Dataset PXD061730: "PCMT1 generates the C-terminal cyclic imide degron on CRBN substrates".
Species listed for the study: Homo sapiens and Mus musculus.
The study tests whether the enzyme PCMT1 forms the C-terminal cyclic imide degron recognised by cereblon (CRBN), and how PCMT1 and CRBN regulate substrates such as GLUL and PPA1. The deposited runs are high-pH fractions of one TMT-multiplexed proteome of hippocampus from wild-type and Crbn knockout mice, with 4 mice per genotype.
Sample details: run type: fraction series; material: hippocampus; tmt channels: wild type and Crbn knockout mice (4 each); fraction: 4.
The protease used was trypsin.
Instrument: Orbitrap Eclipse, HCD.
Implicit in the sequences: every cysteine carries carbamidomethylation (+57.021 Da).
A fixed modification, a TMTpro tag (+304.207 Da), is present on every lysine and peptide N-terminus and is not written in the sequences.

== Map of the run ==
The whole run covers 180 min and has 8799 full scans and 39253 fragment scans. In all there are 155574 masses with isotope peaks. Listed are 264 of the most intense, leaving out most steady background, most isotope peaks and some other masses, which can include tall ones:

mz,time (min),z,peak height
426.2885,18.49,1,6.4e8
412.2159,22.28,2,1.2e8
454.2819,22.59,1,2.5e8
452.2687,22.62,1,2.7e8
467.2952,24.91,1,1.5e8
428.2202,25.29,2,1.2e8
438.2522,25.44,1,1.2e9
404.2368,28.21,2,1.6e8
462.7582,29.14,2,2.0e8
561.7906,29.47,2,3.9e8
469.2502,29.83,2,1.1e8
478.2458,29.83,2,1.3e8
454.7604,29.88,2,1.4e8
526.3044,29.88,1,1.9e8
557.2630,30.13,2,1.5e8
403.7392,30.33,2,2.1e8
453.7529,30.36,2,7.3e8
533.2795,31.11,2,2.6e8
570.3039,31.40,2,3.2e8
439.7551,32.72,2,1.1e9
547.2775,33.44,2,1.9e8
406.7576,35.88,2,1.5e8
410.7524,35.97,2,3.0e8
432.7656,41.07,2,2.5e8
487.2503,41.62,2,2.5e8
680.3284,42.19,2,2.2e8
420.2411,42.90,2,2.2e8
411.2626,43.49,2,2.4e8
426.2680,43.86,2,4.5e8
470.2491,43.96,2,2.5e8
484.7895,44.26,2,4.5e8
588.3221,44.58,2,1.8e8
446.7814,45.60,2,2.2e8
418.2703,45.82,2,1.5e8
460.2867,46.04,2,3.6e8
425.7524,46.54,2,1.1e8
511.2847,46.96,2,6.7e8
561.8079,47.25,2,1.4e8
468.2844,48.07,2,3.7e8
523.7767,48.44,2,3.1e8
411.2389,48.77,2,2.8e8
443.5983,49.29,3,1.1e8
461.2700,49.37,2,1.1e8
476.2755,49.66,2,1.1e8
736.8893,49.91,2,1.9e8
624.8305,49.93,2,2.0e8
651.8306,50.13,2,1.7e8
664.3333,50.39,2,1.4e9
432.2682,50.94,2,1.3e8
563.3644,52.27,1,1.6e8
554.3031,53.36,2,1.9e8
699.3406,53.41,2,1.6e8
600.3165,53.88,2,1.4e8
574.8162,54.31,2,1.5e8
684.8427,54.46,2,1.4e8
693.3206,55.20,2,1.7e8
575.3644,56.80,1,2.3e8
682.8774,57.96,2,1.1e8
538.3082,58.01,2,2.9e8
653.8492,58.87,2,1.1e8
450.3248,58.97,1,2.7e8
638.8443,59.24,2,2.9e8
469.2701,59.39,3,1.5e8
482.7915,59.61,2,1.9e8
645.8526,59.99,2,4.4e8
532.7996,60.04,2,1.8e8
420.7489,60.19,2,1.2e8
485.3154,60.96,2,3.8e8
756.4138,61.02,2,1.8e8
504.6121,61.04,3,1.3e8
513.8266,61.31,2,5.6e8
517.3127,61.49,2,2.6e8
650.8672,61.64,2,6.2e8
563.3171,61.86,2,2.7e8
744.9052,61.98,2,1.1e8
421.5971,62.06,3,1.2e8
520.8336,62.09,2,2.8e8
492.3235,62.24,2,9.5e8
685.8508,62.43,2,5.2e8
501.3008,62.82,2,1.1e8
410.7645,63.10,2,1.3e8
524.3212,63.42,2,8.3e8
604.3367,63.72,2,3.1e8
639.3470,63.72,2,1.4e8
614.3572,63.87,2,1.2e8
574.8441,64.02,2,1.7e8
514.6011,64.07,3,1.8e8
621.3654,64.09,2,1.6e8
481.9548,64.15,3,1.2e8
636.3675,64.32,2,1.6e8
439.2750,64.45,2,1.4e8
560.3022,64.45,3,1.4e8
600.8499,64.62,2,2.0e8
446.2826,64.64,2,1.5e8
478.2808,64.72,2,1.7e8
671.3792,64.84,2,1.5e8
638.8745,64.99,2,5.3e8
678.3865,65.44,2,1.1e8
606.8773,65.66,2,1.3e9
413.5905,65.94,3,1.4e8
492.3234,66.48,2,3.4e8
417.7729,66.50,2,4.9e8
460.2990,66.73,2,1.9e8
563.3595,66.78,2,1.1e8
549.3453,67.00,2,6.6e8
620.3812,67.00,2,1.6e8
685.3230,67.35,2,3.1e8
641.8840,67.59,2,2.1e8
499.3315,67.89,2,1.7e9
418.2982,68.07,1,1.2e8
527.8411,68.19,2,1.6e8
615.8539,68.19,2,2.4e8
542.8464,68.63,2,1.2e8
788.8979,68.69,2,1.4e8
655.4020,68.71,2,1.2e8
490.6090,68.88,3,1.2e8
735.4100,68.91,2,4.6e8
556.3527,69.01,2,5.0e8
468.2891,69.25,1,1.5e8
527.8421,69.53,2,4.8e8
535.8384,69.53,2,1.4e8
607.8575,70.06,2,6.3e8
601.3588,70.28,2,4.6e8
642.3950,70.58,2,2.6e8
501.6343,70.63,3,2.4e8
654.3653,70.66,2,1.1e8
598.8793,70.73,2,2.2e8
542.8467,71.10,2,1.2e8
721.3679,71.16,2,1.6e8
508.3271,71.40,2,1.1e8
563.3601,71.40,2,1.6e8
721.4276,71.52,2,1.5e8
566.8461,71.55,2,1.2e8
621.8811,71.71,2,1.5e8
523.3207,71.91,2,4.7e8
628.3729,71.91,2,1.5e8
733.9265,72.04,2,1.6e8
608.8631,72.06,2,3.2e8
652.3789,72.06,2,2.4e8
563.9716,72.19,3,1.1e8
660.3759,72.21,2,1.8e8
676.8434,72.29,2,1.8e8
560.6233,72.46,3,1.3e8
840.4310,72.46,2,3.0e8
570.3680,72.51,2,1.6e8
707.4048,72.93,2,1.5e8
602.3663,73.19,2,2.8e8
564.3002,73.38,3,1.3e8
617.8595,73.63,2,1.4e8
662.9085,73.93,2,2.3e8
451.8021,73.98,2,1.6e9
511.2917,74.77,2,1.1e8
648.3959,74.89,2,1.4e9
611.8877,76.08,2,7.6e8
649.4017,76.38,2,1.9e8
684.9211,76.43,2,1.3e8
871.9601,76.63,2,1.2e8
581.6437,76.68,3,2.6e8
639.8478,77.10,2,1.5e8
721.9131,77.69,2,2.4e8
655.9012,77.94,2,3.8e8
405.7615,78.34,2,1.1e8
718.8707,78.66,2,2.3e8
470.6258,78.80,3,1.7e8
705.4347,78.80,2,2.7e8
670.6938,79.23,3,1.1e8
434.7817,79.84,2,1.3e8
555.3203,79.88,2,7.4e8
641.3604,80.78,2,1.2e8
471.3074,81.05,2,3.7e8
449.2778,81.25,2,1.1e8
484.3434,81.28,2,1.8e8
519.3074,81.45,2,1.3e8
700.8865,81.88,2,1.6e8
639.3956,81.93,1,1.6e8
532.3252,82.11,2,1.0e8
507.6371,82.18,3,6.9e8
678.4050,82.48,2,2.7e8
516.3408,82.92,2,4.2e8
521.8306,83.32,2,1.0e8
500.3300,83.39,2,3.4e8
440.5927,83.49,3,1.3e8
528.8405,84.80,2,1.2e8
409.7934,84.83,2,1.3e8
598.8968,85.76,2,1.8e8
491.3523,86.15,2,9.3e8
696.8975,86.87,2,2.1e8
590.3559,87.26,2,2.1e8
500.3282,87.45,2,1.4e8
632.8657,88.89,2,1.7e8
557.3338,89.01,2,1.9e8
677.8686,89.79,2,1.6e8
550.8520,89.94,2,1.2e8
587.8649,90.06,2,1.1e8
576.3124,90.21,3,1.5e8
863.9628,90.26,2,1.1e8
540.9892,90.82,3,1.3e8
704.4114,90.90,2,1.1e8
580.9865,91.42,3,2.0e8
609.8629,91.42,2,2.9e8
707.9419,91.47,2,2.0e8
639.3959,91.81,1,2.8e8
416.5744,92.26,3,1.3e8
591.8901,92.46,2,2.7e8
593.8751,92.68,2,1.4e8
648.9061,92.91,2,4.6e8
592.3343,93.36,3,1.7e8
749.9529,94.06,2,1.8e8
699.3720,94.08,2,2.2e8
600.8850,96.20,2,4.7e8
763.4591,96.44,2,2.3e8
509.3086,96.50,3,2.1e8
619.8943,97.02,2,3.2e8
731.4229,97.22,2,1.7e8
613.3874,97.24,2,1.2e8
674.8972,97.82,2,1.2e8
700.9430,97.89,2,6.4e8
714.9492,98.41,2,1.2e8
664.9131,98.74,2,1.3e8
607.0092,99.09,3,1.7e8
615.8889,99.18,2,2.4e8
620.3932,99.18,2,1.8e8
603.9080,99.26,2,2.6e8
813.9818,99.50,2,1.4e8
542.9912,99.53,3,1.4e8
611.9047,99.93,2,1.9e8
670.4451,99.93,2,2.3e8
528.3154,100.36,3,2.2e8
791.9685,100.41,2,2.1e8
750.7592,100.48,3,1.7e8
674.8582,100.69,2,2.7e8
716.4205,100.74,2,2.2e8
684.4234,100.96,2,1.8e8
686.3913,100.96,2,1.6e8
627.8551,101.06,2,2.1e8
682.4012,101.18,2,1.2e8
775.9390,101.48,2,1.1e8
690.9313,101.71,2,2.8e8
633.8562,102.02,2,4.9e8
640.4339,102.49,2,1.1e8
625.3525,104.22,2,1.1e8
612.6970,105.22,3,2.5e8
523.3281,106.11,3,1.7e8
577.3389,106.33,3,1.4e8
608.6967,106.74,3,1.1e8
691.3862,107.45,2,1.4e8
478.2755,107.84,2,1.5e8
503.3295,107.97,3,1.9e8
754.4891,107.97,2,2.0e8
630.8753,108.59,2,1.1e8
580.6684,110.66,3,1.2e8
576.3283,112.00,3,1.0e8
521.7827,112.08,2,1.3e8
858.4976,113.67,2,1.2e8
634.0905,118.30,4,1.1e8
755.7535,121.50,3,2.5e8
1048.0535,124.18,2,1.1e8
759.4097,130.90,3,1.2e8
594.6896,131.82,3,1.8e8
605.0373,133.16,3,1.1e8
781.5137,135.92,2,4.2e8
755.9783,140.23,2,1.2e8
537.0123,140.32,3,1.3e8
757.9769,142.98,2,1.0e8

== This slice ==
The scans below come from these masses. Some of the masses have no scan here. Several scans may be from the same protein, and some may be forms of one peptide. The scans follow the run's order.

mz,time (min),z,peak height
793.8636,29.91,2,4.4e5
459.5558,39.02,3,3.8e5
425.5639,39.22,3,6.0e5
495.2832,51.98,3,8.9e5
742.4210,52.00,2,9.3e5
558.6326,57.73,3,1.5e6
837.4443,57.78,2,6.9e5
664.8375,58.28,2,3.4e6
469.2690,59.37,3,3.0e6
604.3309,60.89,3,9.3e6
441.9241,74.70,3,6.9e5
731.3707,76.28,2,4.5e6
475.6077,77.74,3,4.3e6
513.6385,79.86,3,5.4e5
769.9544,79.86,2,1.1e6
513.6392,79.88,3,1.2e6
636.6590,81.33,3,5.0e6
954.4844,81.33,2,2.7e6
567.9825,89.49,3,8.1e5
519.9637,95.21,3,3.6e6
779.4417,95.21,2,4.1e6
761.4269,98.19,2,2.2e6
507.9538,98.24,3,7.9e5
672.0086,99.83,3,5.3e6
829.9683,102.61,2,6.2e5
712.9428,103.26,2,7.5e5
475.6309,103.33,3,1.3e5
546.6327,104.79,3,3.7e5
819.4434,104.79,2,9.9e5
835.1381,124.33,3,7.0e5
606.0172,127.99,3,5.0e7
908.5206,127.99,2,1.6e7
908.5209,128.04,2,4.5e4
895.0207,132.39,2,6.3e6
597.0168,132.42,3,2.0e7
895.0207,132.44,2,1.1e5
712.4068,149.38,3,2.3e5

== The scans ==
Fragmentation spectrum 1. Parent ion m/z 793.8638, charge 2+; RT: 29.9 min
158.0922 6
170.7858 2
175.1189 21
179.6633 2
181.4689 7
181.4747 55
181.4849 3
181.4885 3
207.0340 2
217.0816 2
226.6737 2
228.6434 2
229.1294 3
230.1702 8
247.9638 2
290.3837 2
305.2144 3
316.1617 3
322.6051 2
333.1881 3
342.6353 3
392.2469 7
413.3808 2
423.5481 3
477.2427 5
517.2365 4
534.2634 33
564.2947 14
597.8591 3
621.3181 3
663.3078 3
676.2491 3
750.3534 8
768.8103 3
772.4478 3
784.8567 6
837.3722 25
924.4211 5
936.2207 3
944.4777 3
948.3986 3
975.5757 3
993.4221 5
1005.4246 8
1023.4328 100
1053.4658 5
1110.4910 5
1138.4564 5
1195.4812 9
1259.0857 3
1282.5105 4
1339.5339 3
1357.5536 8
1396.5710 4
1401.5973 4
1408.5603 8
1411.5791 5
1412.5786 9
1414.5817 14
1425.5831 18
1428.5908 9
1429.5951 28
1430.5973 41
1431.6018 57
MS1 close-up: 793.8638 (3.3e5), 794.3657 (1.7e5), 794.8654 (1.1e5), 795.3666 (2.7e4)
Best hit: SGDGESSEGGSSAR (99%)
Explained peaks: y1 (175.1189), y3 (333.1881), y5 (477.2427), y6 (534.2634), y7 (663.3078), y9 (837.3722), y11 (1023.4328), y12 (1138.4564), y13 (1195.4812), b1 (392.2469), b3 (564.2947), b4 (621.3181), b5 (750.3534), b7 (924.4211), b8 (1053.4658), b9 (1110.4910), y1-NH3 (158.0922), y2-NH3 (229.1294), y3-NH3 (316.1617), y6-NH3 (517.2365), y10-H2O (948.3986), y11-H2O (1005.4246), prec-H2O²⁺ (784.8567), int(ES) (217.0816), intact tag (305.2144)

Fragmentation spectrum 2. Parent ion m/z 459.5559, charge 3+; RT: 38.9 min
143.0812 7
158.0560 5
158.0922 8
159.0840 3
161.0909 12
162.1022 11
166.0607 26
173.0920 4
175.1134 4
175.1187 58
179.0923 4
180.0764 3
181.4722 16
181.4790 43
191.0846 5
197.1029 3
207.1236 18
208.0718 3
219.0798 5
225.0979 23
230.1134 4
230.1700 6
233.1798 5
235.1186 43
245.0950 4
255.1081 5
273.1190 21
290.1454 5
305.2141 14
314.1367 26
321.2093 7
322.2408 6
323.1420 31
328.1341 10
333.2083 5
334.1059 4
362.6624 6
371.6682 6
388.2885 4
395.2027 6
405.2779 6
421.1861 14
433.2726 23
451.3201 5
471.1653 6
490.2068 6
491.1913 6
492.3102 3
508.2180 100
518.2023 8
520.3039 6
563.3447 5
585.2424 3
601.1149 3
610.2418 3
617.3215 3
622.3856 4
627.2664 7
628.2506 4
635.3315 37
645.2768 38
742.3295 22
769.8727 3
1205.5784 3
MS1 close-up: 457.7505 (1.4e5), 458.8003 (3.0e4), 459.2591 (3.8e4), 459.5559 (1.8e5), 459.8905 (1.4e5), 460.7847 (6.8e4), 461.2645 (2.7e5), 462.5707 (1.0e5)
Best hit: QSDPHSMDR (99%)
Explained peaks: y1 (175.1187), y2 (290.1454), y3 (421.1861), y4 (508.2180), y5 (645.2768), y5²⁺ (323.1420), y6 (742.3295), y6²⁺ (371.6682), b1 (433.2726), b2 (520.3039), b3 (635.3315), y1-NH3 (158.0922), y2-NH3 (273.1190), y4-H2O (490.2068), y4-NH3 (491.1913), y5-H2O (627.2664), y5-NH3 (628.2506), y5-H2O²⁺ (314.1367), y6-H2O²⁺ (362.6624), b3-H2O (617.3215), a1 (405.2779), a2 (492.3102), int(SM-CO) (191.0846), int(HS-CO) (197.1029), int(PH-CO) (207.1236), int(SM) (219.0798), int(HS) (225.0979), int(PH) (235.1186), int(SMD) (334.1059), int(HSMD) (471.1653), intact tag (305.2141)

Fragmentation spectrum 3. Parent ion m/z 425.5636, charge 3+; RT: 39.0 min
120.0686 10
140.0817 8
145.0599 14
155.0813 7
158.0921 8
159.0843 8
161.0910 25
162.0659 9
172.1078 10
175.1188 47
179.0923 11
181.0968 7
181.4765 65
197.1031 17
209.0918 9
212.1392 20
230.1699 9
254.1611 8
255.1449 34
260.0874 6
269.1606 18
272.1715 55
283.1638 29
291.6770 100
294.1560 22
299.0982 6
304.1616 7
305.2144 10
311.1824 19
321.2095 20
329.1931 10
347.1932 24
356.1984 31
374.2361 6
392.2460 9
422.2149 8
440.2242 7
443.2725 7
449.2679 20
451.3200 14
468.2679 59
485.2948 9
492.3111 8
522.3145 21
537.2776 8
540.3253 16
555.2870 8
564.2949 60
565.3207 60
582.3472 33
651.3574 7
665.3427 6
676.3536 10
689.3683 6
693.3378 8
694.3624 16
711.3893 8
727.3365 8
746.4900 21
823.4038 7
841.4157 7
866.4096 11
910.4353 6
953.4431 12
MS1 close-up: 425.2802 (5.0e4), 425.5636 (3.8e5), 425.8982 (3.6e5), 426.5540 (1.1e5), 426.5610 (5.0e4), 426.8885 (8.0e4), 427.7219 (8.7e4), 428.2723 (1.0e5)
Best hit: SGDEPGRPR (99%)
Explained peaks: y1 (175.1188), y2 (272.1715), y4 (485.2948), y5 (582.3472), y5²⁺ (291.6770), y6 (711.3893), y6²⁺ (356.1984), b1 (392.2460), b2 (449.2679), b3 (564.2949), b4 (693.3378), y1-NH3 (158.0921), y2-H2O (254.1611), y2-NH3 (255.1449), y4-NH3 (468.2679), y5-NH3 (565.3207), y5-NH3²⁺ (283.1638), y6-NH3 (694.3624), y6-H2O²⁺ (347.1932), y8-NH3 (866.4096), a4 (665.3427), int(PG) (155.0813), int(PGR) (311.1824), int(EPGR) (440.2242), intact tag (305.2144)

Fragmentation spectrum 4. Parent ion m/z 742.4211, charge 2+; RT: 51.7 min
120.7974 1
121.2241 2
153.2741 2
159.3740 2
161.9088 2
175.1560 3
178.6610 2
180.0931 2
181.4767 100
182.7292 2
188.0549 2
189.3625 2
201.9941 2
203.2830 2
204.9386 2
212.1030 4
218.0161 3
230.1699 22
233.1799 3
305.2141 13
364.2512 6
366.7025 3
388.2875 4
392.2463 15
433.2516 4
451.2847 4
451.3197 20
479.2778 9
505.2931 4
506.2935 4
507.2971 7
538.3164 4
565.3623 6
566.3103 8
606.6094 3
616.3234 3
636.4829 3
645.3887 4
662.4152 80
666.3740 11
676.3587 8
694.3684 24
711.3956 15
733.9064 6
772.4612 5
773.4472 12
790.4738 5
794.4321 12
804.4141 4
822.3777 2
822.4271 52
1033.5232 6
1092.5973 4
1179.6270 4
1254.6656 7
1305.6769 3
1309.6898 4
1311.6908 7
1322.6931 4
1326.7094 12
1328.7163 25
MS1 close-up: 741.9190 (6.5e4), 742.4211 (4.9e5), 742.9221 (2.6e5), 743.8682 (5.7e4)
Best hit: SSSQQPNK (99%)
Explained peaks: y1 (451.3197), y2 (565.3623), y3 (662.4152), y4 (790.4738), y7 (1092.5973), b1 (392.2463), b2 (479.2778), b3 (566.3103), b4 (694.3684), b5 (822.4271), b7 (1033.5232), y3-NH3 (645.3887), y4-H2O (772.4612), y4-NH3 (773.4472), b4-H2O (676.3587), b5-H2O (804.4141), a1 (364.2512), a2 (451.2847), a3 (538.3164), a4 (666.3740), a5 (794.4321), prec-NH3²⁺ (733.9064), int(PN) (212.1030), intact tag (305.2141)

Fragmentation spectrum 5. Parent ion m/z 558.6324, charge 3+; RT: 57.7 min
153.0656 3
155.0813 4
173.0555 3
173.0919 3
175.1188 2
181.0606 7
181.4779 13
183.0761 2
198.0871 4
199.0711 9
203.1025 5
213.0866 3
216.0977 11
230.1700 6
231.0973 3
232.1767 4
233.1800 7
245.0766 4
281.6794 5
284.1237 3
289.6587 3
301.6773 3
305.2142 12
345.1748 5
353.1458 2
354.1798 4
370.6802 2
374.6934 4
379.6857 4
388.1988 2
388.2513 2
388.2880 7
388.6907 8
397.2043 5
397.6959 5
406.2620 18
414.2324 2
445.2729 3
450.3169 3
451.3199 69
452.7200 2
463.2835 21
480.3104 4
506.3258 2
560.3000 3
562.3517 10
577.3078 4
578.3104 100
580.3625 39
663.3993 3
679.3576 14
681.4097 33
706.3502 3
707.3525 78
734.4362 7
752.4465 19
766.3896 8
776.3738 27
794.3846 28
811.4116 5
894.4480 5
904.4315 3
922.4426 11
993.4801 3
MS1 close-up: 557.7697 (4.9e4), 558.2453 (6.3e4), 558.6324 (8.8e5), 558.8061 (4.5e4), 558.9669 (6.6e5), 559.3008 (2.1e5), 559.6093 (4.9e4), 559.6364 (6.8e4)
Best hit: TGDESQATEK (99%)
Explained peaks: y1 (451.3199), y2 (580.3625), y3 (681.4097), y4 (752.4465), b1 (406.2620), b2 (463.2835), b3 (578.3104), b4 (707.3525), b5 (794.3846), b6 (922.4426), b7 (993.4801), y2-H2O (562.3517), y2-H2O²⁺ (281.6794), y3-H2O (663.3993), y4-H2O (734.4362), b2-H2O (445.2729), b3-H2O (560.3000), b5-H2O (776.3738), b6-H2O (904.4315), a4 (679.3576), a5 (766.3896), a6 (894.4480), int(AT-H2O) (155.0813), int(GD) (173.0555), int(AT) (173.0919), int(SQ-H2O) (198.0871), int(TE-CO) (203.1025), int(TE-H2O) (213.0866), int(SQ) (216.0977), int(TE) (231.0973), int(DE) (245.0766), intact tag (305.2142)

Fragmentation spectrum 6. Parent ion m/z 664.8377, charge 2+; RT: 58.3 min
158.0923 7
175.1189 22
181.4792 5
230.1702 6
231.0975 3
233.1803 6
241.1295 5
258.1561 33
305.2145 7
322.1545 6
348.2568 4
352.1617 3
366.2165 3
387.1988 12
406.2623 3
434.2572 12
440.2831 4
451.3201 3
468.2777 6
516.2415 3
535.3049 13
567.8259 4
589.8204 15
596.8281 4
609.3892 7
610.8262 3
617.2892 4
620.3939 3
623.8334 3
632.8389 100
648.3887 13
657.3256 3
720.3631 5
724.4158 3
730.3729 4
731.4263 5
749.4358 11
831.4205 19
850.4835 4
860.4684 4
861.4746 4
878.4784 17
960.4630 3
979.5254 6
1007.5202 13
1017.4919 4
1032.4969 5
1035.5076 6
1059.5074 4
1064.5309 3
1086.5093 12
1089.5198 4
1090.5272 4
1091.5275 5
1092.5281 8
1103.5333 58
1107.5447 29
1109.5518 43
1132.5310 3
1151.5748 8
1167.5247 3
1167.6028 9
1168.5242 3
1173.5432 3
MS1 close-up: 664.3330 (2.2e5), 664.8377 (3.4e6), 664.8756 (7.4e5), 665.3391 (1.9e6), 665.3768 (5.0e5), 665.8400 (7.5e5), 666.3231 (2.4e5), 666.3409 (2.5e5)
Best hit: ETLTEEM(+15.99)R (99%)
Explained peaks: y1 (175.1189), y2 (322.1545), b1 (434.2572), b2 (535.3049), b3 (648.3887), b4 (749.4358), b5 (878.4784), b6 (1007.5202), y1-NH3 (158.0923), y2-CH4SO (258.1561), y3-CH4SO (387.1988), y4-CH4SO (516.2415), y5-CH4SO (617.2892), y6-CH4SO (730.3729), y7-CH4SO (831.4205), b4-H2O (731.4263), b5-H2O (860.4684), a1 (406.2623), a3 (620.3939), a5 (850.4835), a6 (979.5254), prec-CH4SO²⁺ (632.8389), intact tag (305.2145)

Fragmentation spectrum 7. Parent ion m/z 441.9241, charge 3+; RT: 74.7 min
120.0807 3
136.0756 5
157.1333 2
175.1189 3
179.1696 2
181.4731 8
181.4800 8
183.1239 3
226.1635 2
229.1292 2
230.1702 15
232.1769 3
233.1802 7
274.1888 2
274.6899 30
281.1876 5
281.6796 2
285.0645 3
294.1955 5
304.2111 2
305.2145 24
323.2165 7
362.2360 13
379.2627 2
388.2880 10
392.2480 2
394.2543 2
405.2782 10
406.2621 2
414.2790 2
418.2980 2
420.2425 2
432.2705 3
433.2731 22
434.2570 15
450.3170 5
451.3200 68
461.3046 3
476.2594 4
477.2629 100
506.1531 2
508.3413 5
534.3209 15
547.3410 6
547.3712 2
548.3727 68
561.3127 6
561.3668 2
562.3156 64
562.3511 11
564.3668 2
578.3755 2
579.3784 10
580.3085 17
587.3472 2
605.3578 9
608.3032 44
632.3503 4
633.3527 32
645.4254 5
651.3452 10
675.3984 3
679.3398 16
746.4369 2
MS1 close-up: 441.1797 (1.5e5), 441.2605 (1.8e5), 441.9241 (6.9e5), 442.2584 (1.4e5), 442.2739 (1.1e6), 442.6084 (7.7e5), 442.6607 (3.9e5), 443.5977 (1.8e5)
Best hit: GDMAPPK (95%)
Explained peaks: y1 (451.3200), y1²⁺ (226.1635), y2 (548.3727), y2²⁺ (274.6899), y3 (645.4254), y3²⁺ (323.2165), b1 (362.2360), b2 (477.2629), b3 (608.3032), b4 (679.3398), a3 (580.3085), a4 (651.3452), intact tag (305.2145)

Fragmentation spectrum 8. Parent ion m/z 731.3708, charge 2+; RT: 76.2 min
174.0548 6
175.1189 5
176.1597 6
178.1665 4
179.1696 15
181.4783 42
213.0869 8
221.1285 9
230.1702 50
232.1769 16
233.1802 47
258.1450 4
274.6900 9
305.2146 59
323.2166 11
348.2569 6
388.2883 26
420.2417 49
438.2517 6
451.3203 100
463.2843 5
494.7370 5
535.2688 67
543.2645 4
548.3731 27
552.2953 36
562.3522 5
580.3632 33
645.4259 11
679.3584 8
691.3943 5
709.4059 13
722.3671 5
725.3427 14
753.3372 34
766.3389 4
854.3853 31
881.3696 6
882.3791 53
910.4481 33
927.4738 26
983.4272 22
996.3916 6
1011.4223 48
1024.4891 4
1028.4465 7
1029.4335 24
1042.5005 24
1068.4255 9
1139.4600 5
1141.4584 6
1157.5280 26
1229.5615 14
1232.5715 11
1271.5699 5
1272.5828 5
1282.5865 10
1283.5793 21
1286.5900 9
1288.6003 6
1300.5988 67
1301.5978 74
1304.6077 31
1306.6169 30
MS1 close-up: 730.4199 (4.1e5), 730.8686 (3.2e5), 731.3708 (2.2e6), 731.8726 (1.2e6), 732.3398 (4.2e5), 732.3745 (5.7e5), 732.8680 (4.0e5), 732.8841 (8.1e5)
Best hit: DDMSEEK (50%) / DMDSEEK (25%) / another sequence or form (25%)
Explained peaks (first sequence): y1 (451.3203), y2 (580.3632), y3 (709.4059), y5 (927.4738), y6 (1042.5005), b1 (420.2417), b2 (535.2688), b4 (753.3372), b5 (882.3791), b6 (1011.4223), y2-H2O (562.3522), y3-H2O (691.3943), y5-NH3 (910.4481), y6-H2O (1024.4891), a4 (725.3427), a5 (854.3853), a6 (983.4272), prec-H2O²⁺ (722.3671), intact tag (305.2146)

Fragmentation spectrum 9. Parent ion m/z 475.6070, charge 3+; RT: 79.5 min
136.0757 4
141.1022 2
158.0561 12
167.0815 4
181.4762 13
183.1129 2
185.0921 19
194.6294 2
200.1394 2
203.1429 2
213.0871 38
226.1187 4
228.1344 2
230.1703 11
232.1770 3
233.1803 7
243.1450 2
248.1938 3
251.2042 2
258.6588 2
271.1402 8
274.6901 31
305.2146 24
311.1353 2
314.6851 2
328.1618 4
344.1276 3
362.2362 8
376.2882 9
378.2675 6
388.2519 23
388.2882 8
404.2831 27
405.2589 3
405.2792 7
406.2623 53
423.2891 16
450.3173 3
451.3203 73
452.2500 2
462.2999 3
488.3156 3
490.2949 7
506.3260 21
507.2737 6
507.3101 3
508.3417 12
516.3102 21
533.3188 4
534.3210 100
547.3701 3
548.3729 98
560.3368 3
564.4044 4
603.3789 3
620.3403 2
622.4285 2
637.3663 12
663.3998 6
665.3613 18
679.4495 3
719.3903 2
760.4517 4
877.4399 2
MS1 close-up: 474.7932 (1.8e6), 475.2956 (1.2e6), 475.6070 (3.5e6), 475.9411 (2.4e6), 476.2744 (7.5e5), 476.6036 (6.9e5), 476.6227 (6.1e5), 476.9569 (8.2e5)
Best hit: TQMPDPK (99%)
Explained peaks: y1 (451.3203), y2 (548.3729), y2²⁺ (274.6901), y3 (663.3998), y4 (760.4517), b1 (406.2623), b2 (534.3210), b3 (665.3613), b5 (877.4399), b2-H2O (516.3102), a1 (378.2675), a2 (506.3260), a3 (637.3663), int(PD-CO) (185.0921), int(PD) (213.0871), int(MPD) (344.1276), intact tag (305.2146)

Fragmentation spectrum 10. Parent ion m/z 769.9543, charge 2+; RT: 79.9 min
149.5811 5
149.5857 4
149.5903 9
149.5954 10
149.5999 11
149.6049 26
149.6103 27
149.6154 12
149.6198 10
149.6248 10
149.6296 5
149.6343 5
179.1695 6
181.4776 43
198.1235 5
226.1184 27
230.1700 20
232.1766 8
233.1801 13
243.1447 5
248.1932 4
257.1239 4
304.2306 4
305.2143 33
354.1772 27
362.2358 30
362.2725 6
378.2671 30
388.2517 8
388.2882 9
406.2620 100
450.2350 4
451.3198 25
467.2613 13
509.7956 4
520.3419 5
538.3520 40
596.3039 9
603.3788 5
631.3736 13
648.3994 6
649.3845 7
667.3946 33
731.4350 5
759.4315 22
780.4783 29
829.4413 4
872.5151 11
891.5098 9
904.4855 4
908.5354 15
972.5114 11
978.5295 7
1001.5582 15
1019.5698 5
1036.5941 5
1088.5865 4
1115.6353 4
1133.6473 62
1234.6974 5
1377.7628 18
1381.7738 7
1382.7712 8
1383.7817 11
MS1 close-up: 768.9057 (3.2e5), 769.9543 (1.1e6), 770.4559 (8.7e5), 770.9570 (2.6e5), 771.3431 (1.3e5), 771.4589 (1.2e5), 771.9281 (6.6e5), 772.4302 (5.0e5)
Best hit: TPQQLESK (99%)
Explained peaks: y1 (451.3198), y2 (538.3520), y3 (667.3946), y4 (780.4783), y5 (908.5354), y6 (1036.5941), y7 (1133.6473), b1 (406.2620), b3 (631.3736), b4 (759.4315), b5 (872.5151), b6 (1001.5582), b7 (1088.5865), y2-H2O (520.3419), y3-H2O (649.3845), y5-NH3 (891.5098), y6-NH3 (1019.5698), y6-H2O²⁺ (509.7956), y7-H2O (1115.6353), a1 (378.2671), a3 (603.3788), a4 (731.4350), int(PQ-CO) (198.1235), int(PQ) (226.1184), int(QQ) (257.1239), int(PQQ) (354.1772), int(PQQL) (467.2613), int(PQQLE) (596.3039), intact tag (305.2143)

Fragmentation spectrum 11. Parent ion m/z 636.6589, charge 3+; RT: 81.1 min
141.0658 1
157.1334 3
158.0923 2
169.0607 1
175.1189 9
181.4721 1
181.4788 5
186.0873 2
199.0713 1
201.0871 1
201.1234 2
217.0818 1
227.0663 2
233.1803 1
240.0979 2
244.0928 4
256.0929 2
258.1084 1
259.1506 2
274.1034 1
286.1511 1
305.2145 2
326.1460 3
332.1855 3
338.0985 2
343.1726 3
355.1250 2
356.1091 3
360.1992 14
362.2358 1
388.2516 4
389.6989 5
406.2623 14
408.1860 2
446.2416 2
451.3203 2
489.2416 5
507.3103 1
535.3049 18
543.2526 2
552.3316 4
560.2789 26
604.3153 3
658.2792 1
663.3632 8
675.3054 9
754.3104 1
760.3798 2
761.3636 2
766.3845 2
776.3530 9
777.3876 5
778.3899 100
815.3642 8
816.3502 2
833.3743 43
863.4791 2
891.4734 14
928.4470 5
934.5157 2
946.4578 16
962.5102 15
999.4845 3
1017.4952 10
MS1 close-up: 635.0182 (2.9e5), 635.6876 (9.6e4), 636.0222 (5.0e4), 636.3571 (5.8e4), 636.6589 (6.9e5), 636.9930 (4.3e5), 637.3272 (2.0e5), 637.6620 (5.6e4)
Best hit: TEQDLALGTDAEGQR (99%)
Explained peaks: y1 (175.1189), y3 (360.1992), y4 (489.2416), y5 (560.2789), y6 (675.3054), y7 (776.3530), y8 (833.3743), y9 (946.4578), y10 (1017.4952), b1 (406.2623), b2 (535.3049), b3 (663.3632), b4 (778.3899), b5 (891.4734), b6 (962.5102), y1-NH3 (158.0923), y2-NH3 (286.1511), y3-NH3 (343.1726), y5-NH3 (543.2526), y6-NH3 (658.2792), y8-H2O (815.3642), y8-NH3 (816.3502), y8-H2O²⁺ (408.1860), y9-H2O (928.4470), y10-H2O (999.4845), b4-H2O (760.3798), b4-NH3 (761.3636), a2 (507.3103), a5 (863.4791), a6 (934.5157), int(GQ) (186.0873), int(TD-H2O) (199.0713), int(AE) (201.0871), int(TD) (217.0818), int(EQ-H2O) (240.0979), int(QD) (244.0928), int(GTD-H2O) (256.0929), int(EQ) (258.1084), int(GTD) (274.1034), intact tag (305.2145)

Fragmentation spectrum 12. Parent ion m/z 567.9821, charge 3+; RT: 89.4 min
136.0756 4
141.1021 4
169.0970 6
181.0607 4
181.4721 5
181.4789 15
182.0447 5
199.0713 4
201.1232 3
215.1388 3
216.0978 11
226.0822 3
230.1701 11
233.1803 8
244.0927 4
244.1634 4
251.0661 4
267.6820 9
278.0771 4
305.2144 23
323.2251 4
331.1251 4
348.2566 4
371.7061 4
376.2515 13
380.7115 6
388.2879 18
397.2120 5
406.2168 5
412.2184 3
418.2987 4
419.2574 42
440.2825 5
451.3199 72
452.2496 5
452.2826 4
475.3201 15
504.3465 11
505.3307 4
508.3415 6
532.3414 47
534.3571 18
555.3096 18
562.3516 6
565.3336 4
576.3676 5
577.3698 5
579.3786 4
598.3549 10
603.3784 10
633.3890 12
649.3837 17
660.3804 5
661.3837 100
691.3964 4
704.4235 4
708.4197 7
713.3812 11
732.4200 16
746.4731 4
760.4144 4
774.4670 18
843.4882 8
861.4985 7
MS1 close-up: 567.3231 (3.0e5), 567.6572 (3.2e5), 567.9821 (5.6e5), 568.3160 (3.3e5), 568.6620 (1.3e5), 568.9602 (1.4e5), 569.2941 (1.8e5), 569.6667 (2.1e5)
Best hit: NLELSQDM(+15.99)K (99%)
Explained peaks: y1 (451.3199), y2 (598.3549), y3 (713.3812), b1 (419.2574), b2 (532.3414), b3 (661.3837), b4 (774.4670), b5 (861.4985), y2-CH4SO (534.3571), y3-CH4SO (649.3837), y4-H2O²⁺ (412.2184), b5-H2O (843.4882), a2 (504.3465), a3 (633.3890), a4 (746.4731), int(LS) (201.1232), int(SQ) (216.0978), int(QD) (244.0927), int(SQD) (331.1251), intact tag (305.2144)

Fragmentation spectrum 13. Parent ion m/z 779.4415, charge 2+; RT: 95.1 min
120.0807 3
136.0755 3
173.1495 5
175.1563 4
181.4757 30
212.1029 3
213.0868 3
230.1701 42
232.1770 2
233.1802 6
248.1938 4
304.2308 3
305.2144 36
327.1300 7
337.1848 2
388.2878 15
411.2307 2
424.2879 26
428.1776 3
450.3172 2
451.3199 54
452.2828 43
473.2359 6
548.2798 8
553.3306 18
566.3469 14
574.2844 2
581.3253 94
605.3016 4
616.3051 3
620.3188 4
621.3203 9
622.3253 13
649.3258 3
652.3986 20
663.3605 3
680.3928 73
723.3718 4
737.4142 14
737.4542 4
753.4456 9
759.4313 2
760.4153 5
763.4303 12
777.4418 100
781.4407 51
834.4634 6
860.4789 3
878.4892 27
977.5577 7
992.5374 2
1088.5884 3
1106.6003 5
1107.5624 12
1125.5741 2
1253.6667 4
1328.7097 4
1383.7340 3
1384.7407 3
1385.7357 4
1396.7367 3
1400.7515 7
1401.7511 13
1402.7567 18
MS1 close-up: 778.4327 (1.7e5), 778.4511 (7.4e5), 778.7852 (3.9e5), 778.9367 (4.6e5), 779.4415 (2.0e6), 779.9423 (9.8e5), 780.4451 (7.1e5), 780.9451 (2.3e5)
Best hit: FEVTPNDK (99%)
Explained peaks: y1 (451.3199), y2 (566.3469), y4 (777.4418), y6 (977.5577), y7 (1106.6003), b1 (452.2828), b2 (581.3253), b3 (680.3928), b4 (781.4407), b5 (878.4892), b6 (992.5374), b7 (1107.5624), y3-NH3 (663.3605), y4-H2O (759.4313), y4-NH3 (760.4153), y7-H2O (1088.5884), b4-H2O (763.4303), b5-H2O (860.4789), a1 (424.2879), a2 (553.3306), a3 (652.3986), a4 (753.4456), int(PN) (212.1029), int(PND) (327.1300), int(TPND) (428.1776), Imm-F (120.0807), intact tag (305.2144)

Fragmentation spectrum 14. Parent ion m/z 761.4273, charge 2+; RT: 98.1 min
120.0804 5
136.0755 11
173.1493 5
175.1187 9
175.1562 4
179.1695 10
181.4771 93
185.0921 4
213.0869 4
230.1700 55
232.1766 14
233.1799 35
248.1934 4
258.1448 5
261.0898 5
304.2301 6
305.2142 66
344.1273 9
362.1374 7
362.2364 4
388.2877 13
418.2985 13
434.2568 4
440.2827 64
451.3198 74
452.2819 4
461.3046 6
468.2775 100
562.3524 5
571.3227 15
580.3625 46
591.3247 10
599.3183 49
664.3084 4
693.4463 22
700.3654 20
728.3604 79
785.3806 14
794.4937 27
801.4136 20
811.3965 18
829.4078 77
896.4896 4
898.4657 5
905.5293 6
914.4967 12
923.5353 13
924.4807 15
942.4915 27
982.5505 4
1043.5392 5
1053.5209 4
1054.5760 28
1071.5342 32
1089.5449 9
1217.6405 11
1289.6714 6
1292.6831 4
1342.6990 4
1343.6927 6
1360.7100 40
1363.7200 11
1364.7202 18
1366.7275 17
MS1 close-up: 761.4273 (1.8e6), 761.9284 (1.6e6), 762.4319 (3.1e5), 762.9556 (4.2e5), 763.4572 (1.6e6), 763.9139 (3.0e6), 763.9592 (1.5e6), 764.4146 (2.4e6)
Best hit: YMETIEK (99%)
Explained peaks: y1 (451.3198), y2 (580.3625), y3 (693.4463), y4 (794.4937), y5 (923.5353), y6 (1054.5760), b1 (468.2775), b2 (599.3183), b3 (728.3604), b4 (829.4078), b5 (942.4915), b6 (1071.5342), y2-H2O (562.3524), y5-H2O (905.5293), b4-H2O (811.3965), b5-H2O (924.4807), b6-H2O (1053.5209), a1 (440.2827), a2 (571.3227), a3 (700.3654), a4 (801.4136), a5 (914.4967), a6 (1043.5392), int(ME) (261.0898), int(MET-H2O) (344.1273), int(MET) (362.1374), Imm-Y (136.0755), intact tag (305.2142)

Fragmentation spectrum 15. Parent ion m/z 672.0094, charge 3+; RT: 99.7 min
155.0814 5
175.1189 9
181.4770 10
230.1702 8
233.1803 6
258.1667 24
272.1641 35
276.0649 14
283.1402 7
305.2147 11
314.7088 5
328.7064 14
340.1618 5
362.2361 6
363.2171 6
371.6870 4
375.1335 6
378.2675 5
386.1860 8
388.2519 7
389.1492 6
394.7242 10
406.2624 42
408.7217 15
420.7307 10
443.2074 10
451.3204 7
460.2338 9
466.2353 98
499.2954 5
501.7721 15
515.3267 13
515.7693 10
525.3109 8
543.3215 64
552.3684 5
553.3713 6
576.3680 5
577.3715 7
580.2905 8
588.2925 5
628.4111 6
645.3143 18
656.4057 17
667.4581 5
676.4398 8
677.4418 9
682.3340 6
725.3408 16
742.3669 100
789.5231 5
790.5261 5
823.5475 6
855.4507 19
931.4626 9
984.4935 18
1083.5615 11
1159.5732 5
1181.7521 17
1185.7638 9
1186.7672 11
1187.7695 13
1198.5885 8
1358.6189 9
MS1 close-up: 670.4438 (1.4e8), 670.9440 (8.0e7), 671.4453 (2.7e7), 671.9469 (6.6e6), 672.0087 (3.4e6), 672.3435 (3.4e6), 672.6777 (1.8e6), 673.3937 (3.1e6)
Best hit: THLCDVEIPGQGPMR (99%)
Explained peaks: y1 (175.1189), y4 (460.2338), y5 (588.2925), y6 (645.3143), y7 (742.3669), y7²⁺ (371.6870), y8 (855.4507), y9 (984.4935), y10 (1083.5615), y11 (1198.5885), y12 (1358.6189), b1 (406.2624), b2 (543.3215), b2²⁺ (272.1641), b3 (656.4057), b3²⁺ (328.7064), b4²⁺ (408.7217), b5 (931.4626), b5²⁺ (466.2353), b6²⁺ (515.7693), b7 (1159.5732), b7²⁺ (580.2905), y3-NH3 (386.1860), y4-NH3 (443.2074), y7-NH3 (725.3408), b2-H2O (525.3109), a1 (378.2675), a2 (515.3267), a3 (628.4111), int(PG) (155.0814), int(CD) (276.0649), int(PGQ) (283.1402), int(PGQG) (340.1618), int(CDV) (375.1335), int(LCD) (389.1492), intact tag (305.2147)

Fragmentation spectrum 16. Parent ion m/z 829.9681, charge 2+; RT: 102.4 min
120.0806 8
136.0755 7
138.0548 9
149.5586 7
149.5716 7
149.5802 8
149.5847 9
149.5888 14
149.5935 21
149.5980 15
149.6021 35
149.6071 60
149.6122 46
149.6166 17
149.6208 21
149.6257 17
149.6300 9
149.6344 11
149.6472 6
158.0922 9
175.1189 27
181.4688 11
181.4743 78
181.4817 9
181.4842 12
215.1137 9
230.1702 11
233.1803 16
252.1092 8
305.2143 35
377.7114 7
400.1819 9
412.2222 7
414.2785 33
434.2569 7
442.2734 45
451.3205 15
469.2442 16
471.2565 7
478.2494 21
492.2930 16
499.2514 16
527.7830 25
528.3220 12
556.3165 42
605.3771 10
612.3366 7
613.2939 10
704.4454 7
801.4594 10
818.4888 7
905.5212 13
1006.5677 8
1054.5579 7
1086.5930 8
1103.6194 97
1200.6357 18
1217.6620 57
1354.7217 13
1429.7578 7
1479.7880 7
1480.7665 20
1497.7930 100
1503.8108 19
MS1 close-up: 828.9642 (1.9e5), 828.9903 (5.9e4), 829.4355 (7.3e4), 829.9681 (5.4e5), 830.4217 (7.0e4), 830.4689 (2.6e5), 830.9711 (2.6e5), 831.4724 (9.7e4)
Best hit: HNPTSNVLFLGR (99%)
Explained peaks: y1 (175.1189), y4 (492.2930), y5 (605.3771), y6 (704.4454), y7 (818.4888), y8 (905.5212), y9 (1006.5677), y10 (1103.6194), y11 (1217.6620), b1 (442.2734), b2 (556.3165), b6²⁺ (478.2494), b7 (1054.5579), b7²⁺ (527.7830), y1-NH3 (158.0922), y2-NH3 (215.1137), y7-NH3 (801.4594), y10-NH3 (1086.5930), y11-NH3 (1200.6357), b6-H2O²⁺ (469.2442), a1 (414.2785), a2 (528.3220), int(NPTS) (400.1819), int(PTSNV) (499.2514), int(PTSNVL) (612.3366), Imm-F (120.0806), intact tag (305.2143)

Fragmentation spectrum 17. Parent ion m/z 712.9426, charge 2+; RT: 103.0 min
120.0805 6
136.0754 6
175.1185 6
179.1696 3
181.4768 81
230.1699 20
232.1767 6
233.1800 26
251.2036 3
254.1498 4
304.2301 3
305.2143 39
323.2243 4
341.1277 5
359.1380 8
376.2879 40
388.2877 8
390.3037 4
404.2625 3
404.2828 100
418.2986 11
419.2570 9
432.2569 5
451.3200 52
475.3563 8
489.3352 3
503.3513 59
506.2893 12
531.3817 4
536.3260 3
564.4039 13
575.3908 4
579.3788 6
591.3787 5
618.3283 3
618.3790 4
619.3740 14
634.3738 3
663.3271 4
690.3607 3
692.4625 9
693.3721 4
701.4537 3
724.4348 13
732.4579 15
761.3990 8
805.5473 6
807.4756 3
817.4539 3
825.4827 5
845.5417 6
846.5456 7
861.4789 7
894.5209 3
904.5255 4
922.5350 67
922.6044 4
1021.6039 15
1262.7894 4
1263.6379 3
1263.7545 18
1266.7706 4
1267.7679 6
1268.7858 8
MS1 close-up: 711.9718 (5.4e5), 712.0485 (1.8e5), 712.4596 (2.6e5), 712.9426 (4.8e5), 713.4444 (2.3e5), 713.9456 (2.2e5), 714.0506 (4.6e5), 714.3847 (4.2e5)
Best hit: VVPTCLK (99%)
Explained peaks: y1 (451.3200), y2 (564.4039), y3 (724.4348), y4 (825.4827), y5 (922.5350), y6 (1021.6039), b1 (404.2828), b2 (503.3513), b4 (701.4537), b5 (861.4789), y4-H2O (807.4756), y5-H2O (904.5255), a1 (376.2879), a2 (475.3563), int(PTC-H2O) (341.1277), int(PTC) (359.1380), intact tag (305.2143)

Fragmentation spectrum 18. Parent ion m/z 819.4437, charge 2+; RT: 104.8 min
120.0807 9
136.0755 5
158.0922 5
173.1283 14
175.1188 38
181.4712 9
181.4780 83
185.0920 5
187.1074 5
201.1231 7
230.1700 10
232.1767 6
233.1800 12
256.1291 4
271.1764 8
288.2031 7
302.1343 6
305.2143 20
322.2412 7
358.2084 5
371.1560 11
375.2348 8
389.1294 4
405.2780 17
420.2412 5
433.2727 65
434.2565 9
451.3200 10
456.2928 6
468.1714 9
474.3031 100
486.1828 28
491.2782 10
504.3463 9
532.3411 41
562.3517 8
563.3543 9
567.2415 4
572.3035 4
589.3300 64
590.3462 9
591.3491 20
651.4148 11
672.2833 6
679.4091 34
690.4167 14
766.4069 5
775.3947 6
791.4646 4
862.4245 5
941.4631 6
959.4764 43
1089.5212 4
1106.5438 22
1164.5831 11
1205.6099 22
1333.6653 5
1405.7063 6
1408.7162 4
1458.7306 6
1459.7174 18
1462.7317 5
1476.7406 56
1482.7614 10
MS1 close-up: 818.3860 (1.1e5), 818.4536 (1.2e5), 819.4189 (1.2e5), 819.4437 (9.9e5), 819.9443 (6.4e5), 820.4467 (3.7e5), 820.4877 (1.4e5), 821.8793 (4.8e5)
Best hit: QVFPSADDVSIR (99%)
Explained peaks: y1 (175.1188), y2 (288.2031), y3 (375.2348), y4 (474.3031), y5 (589.3300), y7 (775.3947), y8 (862.4245), y9 (959.4764), y10 (1106.5438), y11 (1205.6099), b1 (433.2727), b2 (532.3411), b3 (679.4091), b8 (1164.5831), y1-NH3 (158.0922), y2-NH3 (271.1764), y3-NH3 (358.2084), y4-H2O (456.2928), y5-NH3 (572.3035), y9-H2O (941.4631), y10-NH3 (1089.5212), b10-NH3 (1333.6653), a1 (405.2780), a2 (504.3463), a3 (651.4148), int(SI-CO) (173.1283), int(PS) (185.0920), int(VS) (187.1074), int(SI) (201.1231), int(PSA) (256.1291), int(DVS) (302.1343), int(PSAD) (371.1560), int(SADD) (389.1294), int(PSADD) (486.1828), Imm-F (120.0807), intact tag (305.2143)

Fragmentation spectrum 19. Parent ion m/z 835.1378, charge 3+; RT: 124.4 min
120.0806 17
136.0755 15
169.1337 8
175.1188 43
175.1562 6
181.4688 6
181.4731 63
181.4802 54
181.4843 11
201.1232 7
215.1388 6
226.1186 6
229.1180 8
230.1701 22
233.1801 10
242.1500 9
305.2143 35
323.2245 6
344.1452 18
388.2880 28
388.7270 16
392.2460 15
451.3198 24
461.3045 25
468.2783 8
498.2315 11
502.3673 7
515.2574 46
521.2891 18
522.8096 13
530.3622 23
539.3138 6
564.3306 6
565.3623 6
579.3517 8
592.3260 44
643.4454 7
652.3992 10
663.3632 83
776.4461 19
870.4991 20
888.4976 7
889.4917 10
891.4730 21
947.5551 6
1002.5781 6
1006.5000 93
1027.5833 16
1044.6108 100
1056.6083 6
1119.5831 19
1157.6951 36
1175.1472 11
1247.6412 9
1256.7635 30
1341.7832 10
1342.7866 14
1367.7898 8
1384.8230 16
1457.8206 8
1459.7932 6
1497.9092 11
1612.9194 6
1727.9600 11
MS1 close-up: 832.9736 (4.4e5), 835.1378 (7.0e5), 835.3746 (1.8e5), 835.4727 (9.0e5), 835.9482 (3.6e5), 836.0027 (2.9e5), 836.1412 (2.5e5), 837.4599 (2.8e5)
Best hit: SEAALDDLQVLPKPQDR (99%)
Explained peaks: y1 (175.1188), y4 (515.2574), y5 (947.5551), y6 (1044.6108), y6²⁺ (522.8096), y7 (1157.6951), y7²⁺ (579.3517), y8 (1256.7635), y9 (1384.8230), y10 (1497.9092), y11 (1612.9194), y12 (1727.9600), b1 (392.2460), b2 (521.2891), b3 (592.3260), b4 (663.3632), b5 (776.4461), b6 (891.4730), b7 (1006.5000), b8 (1119.5831), b9 (1247.6412), b11 (1459.7932), y4-NH3 (498.2315), y6-NH3 (1027.5833), y9-NH3 (1367.7898), a3 (564.3306), int(LD-CO) (201.1232), int(PQ) (226.1186), int(LD) (229.1180), int(LQ) (242.1500), int(LDD) (344.1452), int(PK-CO) (502.3673), int(PK) (530.3622), int(LPK) (643.4454), int(PKPQD) (870.4991), intact tag (305.2143)

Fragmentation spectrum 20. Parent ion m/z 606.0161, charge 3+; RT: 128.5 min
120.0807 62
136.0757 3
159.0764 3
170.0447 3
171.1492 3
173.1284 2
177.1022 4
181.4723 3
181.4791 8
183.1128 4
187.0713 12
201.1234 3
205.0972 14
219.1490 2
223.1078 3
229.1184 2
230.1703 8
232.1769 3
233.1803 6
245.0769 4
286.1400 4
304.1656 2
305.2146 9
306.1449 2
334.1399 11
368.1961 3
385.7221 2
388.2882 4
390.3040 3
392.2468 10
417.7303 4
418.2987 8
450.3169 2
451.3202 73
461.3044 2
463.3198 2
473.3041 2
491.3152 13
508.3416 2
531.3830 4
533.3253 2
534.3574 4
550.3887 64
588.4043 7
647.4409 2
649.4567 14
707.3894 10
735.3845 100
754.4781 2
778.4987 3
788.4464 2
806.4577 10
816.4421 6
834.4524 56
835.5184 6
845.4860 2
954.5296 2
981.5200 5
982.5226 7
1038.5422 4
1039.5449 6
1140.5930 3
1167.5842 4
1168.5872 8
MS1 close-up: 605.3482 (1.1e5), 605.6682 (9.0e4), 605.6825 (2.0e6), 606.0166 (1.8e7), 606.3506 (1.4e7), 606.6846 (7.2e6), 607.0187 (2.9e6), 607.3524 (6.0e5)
Best hit: SVDEVFGEVVK (99%)
Explained peaks: y1 (451.3202), y2 (550.3887), y3 (649.4567), y4 (778.4987), y5 (835.5184), b1 (392.2468), b2 (491.3152), b4 (735.3845), b5 (834.4524), b6 (981.5200), b7 (1038.5422), b8 (1167.5842), b2-H2O (473.3041), b5-H2O (816.4421), a2 (463.3198), a4 (707.3894), a5 (806.4577), int(GE-CO) (159.0764), int(FG-CO) (177.1022), int(GE) (187.0713), int(EV-CO) (201.1234), int(FG) (205.0972), int(EV) (229.1184), int(DE) (245.0769), int(GEV) (286.1400), int(VFG) (304.1656), int(FGE) (334.1399), Imm-F (120.0807), intact tag (305.2146)

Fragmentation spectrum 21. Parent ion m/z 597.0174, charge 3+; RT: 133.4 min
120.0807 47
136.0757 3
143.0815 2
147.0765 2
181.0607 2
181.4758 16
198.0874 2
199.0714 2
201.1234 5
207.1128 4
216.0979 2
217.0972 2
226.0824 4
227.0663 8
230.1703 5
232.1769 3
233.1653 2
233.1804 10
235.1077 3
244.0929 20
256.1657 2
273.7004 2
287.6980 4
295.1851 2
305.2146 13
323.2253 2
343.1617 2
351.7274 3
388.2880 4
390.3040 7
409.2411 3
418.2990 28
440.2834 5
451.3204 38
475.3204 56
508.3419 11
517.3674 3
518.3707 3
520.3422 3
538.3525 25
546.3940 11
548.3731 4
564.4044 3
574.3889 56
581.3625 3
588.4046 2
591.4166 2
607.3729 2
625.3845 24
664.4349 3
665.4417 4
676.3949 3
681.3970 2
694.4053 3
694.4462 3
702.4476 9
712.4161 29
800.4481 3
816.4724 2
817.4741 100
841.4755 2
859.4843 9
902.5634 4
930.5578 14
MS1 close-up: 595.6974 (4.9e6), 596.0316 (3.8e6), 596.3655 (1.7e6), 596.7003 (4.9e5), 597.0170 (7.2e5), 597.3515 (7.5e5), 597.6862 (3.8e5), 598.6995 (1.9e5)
Best hit: LGVQDLFSSSK (99%)
Explained peaks: y1 (451.3204), y2 (538.3525), y3 (625.3845), y4 (712.4161), y5 (859.4843), b1 (418.2990), b2 (475.3204), b3 (574.3889), b4 (702.4476), b5 (817.4741), b6 (930.5578), y2-H2O (520.3422), y3-H2O (607.3729), y4-H2O (694.4053), y5-H2O (841.4755), b5-NH3 (800.4481), a1 (390.3040), a3 (546.3940), a6 (902.5634), int(FS-CO) (207.1128), int(QD-CO) (216.0979), int(FS-H2O) (217.0972), int(FS) (235.1077), int(QD) (244.0929), int(VQD) (343.1617), Imm-F (120.0807), intact tag (305.2146)

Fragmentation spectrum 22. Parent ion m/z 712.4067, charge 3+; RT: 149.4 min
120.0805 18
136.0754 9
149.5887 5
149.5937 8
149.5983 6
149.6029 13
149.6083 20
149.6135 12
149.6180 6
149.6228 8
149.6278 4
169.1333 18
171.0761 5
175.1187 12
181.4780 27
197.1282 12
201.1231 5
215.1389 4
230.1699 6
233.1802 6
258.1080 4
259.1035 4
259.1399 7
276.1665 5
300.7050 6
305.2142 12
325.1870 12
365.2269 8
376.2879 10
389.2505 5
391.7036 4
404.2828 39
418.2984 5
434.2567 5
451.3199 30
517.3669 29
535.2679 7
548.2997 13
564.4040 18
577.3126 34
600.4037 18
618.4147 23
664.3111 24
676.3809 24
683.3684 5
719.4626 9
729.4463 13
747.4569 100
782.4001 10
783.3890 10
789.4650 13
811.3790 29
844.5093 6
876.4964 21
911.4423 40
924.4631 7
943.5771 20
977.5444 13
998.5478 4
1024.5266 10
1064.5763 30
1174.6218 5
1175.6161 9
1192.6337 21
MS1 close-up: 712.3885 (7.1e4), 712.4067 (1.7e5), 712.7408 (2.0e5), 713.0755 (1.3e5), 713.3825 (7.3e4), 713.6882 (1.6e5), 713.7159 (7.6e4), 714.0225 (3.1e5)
Best hit: VLTEPVQSTSLVGMLTR (99%)
Explained peaks: y1 (175.1187), y2 (276.1665), y3 (389.2505), y5 (577.3126), y6 (676.3809), y7 (789.4650), y8 (876.4964), y9 (977.5444), y10 (1064.5763), y11 (1192.6337), b1 (404.2828), b2 (517.3669), b3 (618.4147), b4 (747.4569), b5 (844.5093), b6 (943.5771), y2-NH3 (259.1399), y11-H2O (1174.6218), y11-NH3 (1175.6161), b3-H2O (600.4037), b4-H2O (729.4463), a1 (376.2879), a4 (719.4626), int(PV-CO) (169.1333), int(PV) (197.1282), int(SL) (201.1231), int(LT) (215.1389), int(PVQ) (325.1870), intact tag (305.2142)

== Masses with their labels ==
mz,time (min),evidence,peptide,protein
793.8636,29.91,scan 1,SGDGESSEGGSSAR,Speg
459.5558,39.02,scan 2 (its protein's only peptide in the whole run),QSDPHSMDR,Slc4a8 (rests on one peptide)
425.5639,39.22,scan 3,SGDEPGRPR,Speg
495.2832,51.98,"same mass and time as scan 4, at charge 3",SSSQQPNK,Dgkb
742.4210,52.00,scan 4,SSSQQPNK,Dgkb
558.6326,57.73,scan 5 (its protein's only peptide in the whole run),TGDESQATEK,Afm (rests on one peptide)
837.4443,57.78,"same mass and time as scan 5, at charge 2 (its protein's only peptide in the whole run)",TGDESQATEK,Afm (rests on one peptide)
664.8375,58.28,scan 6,ETLTEEM(+15.99)R,Ppp1r21
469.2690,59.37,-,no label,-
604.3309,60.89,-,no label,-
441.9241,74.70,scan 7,GDMAPPK,Cracdl
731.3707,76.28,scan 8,DDMSEEK (uncertain),-
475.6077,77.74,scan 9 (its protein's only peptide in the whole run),TQMPDPK,Znf706 (rests on one peptide)
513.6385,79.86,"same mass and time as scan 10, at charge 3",TPQQLESK,Eif5b
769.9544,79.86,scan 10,TPQQLESK,Eif5b
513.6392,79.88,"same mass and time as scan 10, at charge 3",TPQQLESK,Eif5b
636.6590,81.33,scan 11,TEQDLALGTDAEGQR,Stxbp3
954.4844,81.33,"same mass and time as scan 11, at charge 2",TEQDLALGTDAEGQR,Stxbp3
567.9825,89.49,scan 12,NLELSQDM(+15.99)K,Ppp1r21
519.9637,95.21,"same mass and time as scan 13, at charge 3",FEVTPNDK,Dgkb
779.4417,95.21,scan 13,FEVTPNDK,Dgkb
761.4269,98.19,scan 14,YMETIEK,Ppp1r21
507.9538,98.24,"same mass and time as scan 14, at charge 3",YMETIEK,Ppp1r21
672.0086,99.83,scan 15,THLCDVEIPGQGPMR,Nit1
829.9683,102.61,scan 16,HNPTSNVLFLGR,Serpinb1a
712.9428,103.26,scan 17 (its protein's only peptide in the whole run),VVPTCLK,Irf3 (rests on one peptide)
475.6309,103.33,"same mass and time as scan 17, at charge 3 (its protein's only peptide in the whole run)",VVPTCLK,Irf3 (rests on one peptide)
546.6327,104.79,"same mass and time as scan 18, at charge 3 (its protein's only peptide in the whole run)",QVFPSADDVSIR,Bend6 (rests on one peptide)
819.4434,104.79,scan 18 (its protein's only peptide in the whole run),QVFPSADDVSIR,Bend6 (rests on one peptide)
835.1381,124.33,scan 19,SEAALDDLQVLPKPQDR,Cracdl
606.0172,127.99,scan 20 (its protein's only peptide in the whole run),SVDEVFGEVVK,Cmpk1 (rests on one peptide)
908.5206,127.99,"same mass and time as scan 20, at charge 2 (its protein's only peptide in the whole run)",SVDEVFGEVVK,Cmpk1 (rests on one peptide)
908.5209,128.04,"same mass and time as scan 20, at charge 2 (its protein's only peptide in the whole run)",SVDEVFGEVVK,Cmpk1 (rests on one peptide)
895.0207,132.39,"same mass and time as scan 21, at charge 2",LGVQDLFSSSK,Serpinb1a (or a close relative)
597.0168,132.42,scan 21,LGVQDLFSSSK,Serpinb1a (or a close relative)
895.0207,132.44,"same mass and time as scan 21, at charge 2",LGVQDLFSSSK,Serpinb1a (or a close relative)
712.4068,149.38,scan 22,VLTEPVQSTSLVGMLTR,Ppp1r21

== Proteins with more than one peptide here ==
- Scans 1 and 3: 2 peptides of Striated muscle-specific serine/threonine-protein kinase (Speg, Q62407). These scans cover residues 569-577 and 2436-2449 of its 3262 residues.
- Scans 4 and 13: 2 peptides of Diacylglycerol kinase beta (Dgkb, Q6NS52). These scans cover residues 399-406 and 562-569 of its 802 residues.
- Scans 6, 12, 14 and 22: 4 peptides of Protein phosphatase 1 regulatory subunit 21 (Ppp1r21, Q3TDD9). These scans cover residues 165-171, 381-389, 635-651 and 711-718 of its 780 residues.
- Scans 7 and 19: 2 peptides of Capping protein inhibiting regulator of actin like (Cracdl, E9Q3M9). These scans cover residues 637-643 and 828-844 of its 1175 residues.
- Scans 16 and 21: 2 peptides of Leukocyte elastase inhibitor A (Serpinb1a, Q9D154). These scans cover residues 291-301 and 364-375 of its 379 residues. 1 of the peptides could also come from a close relative.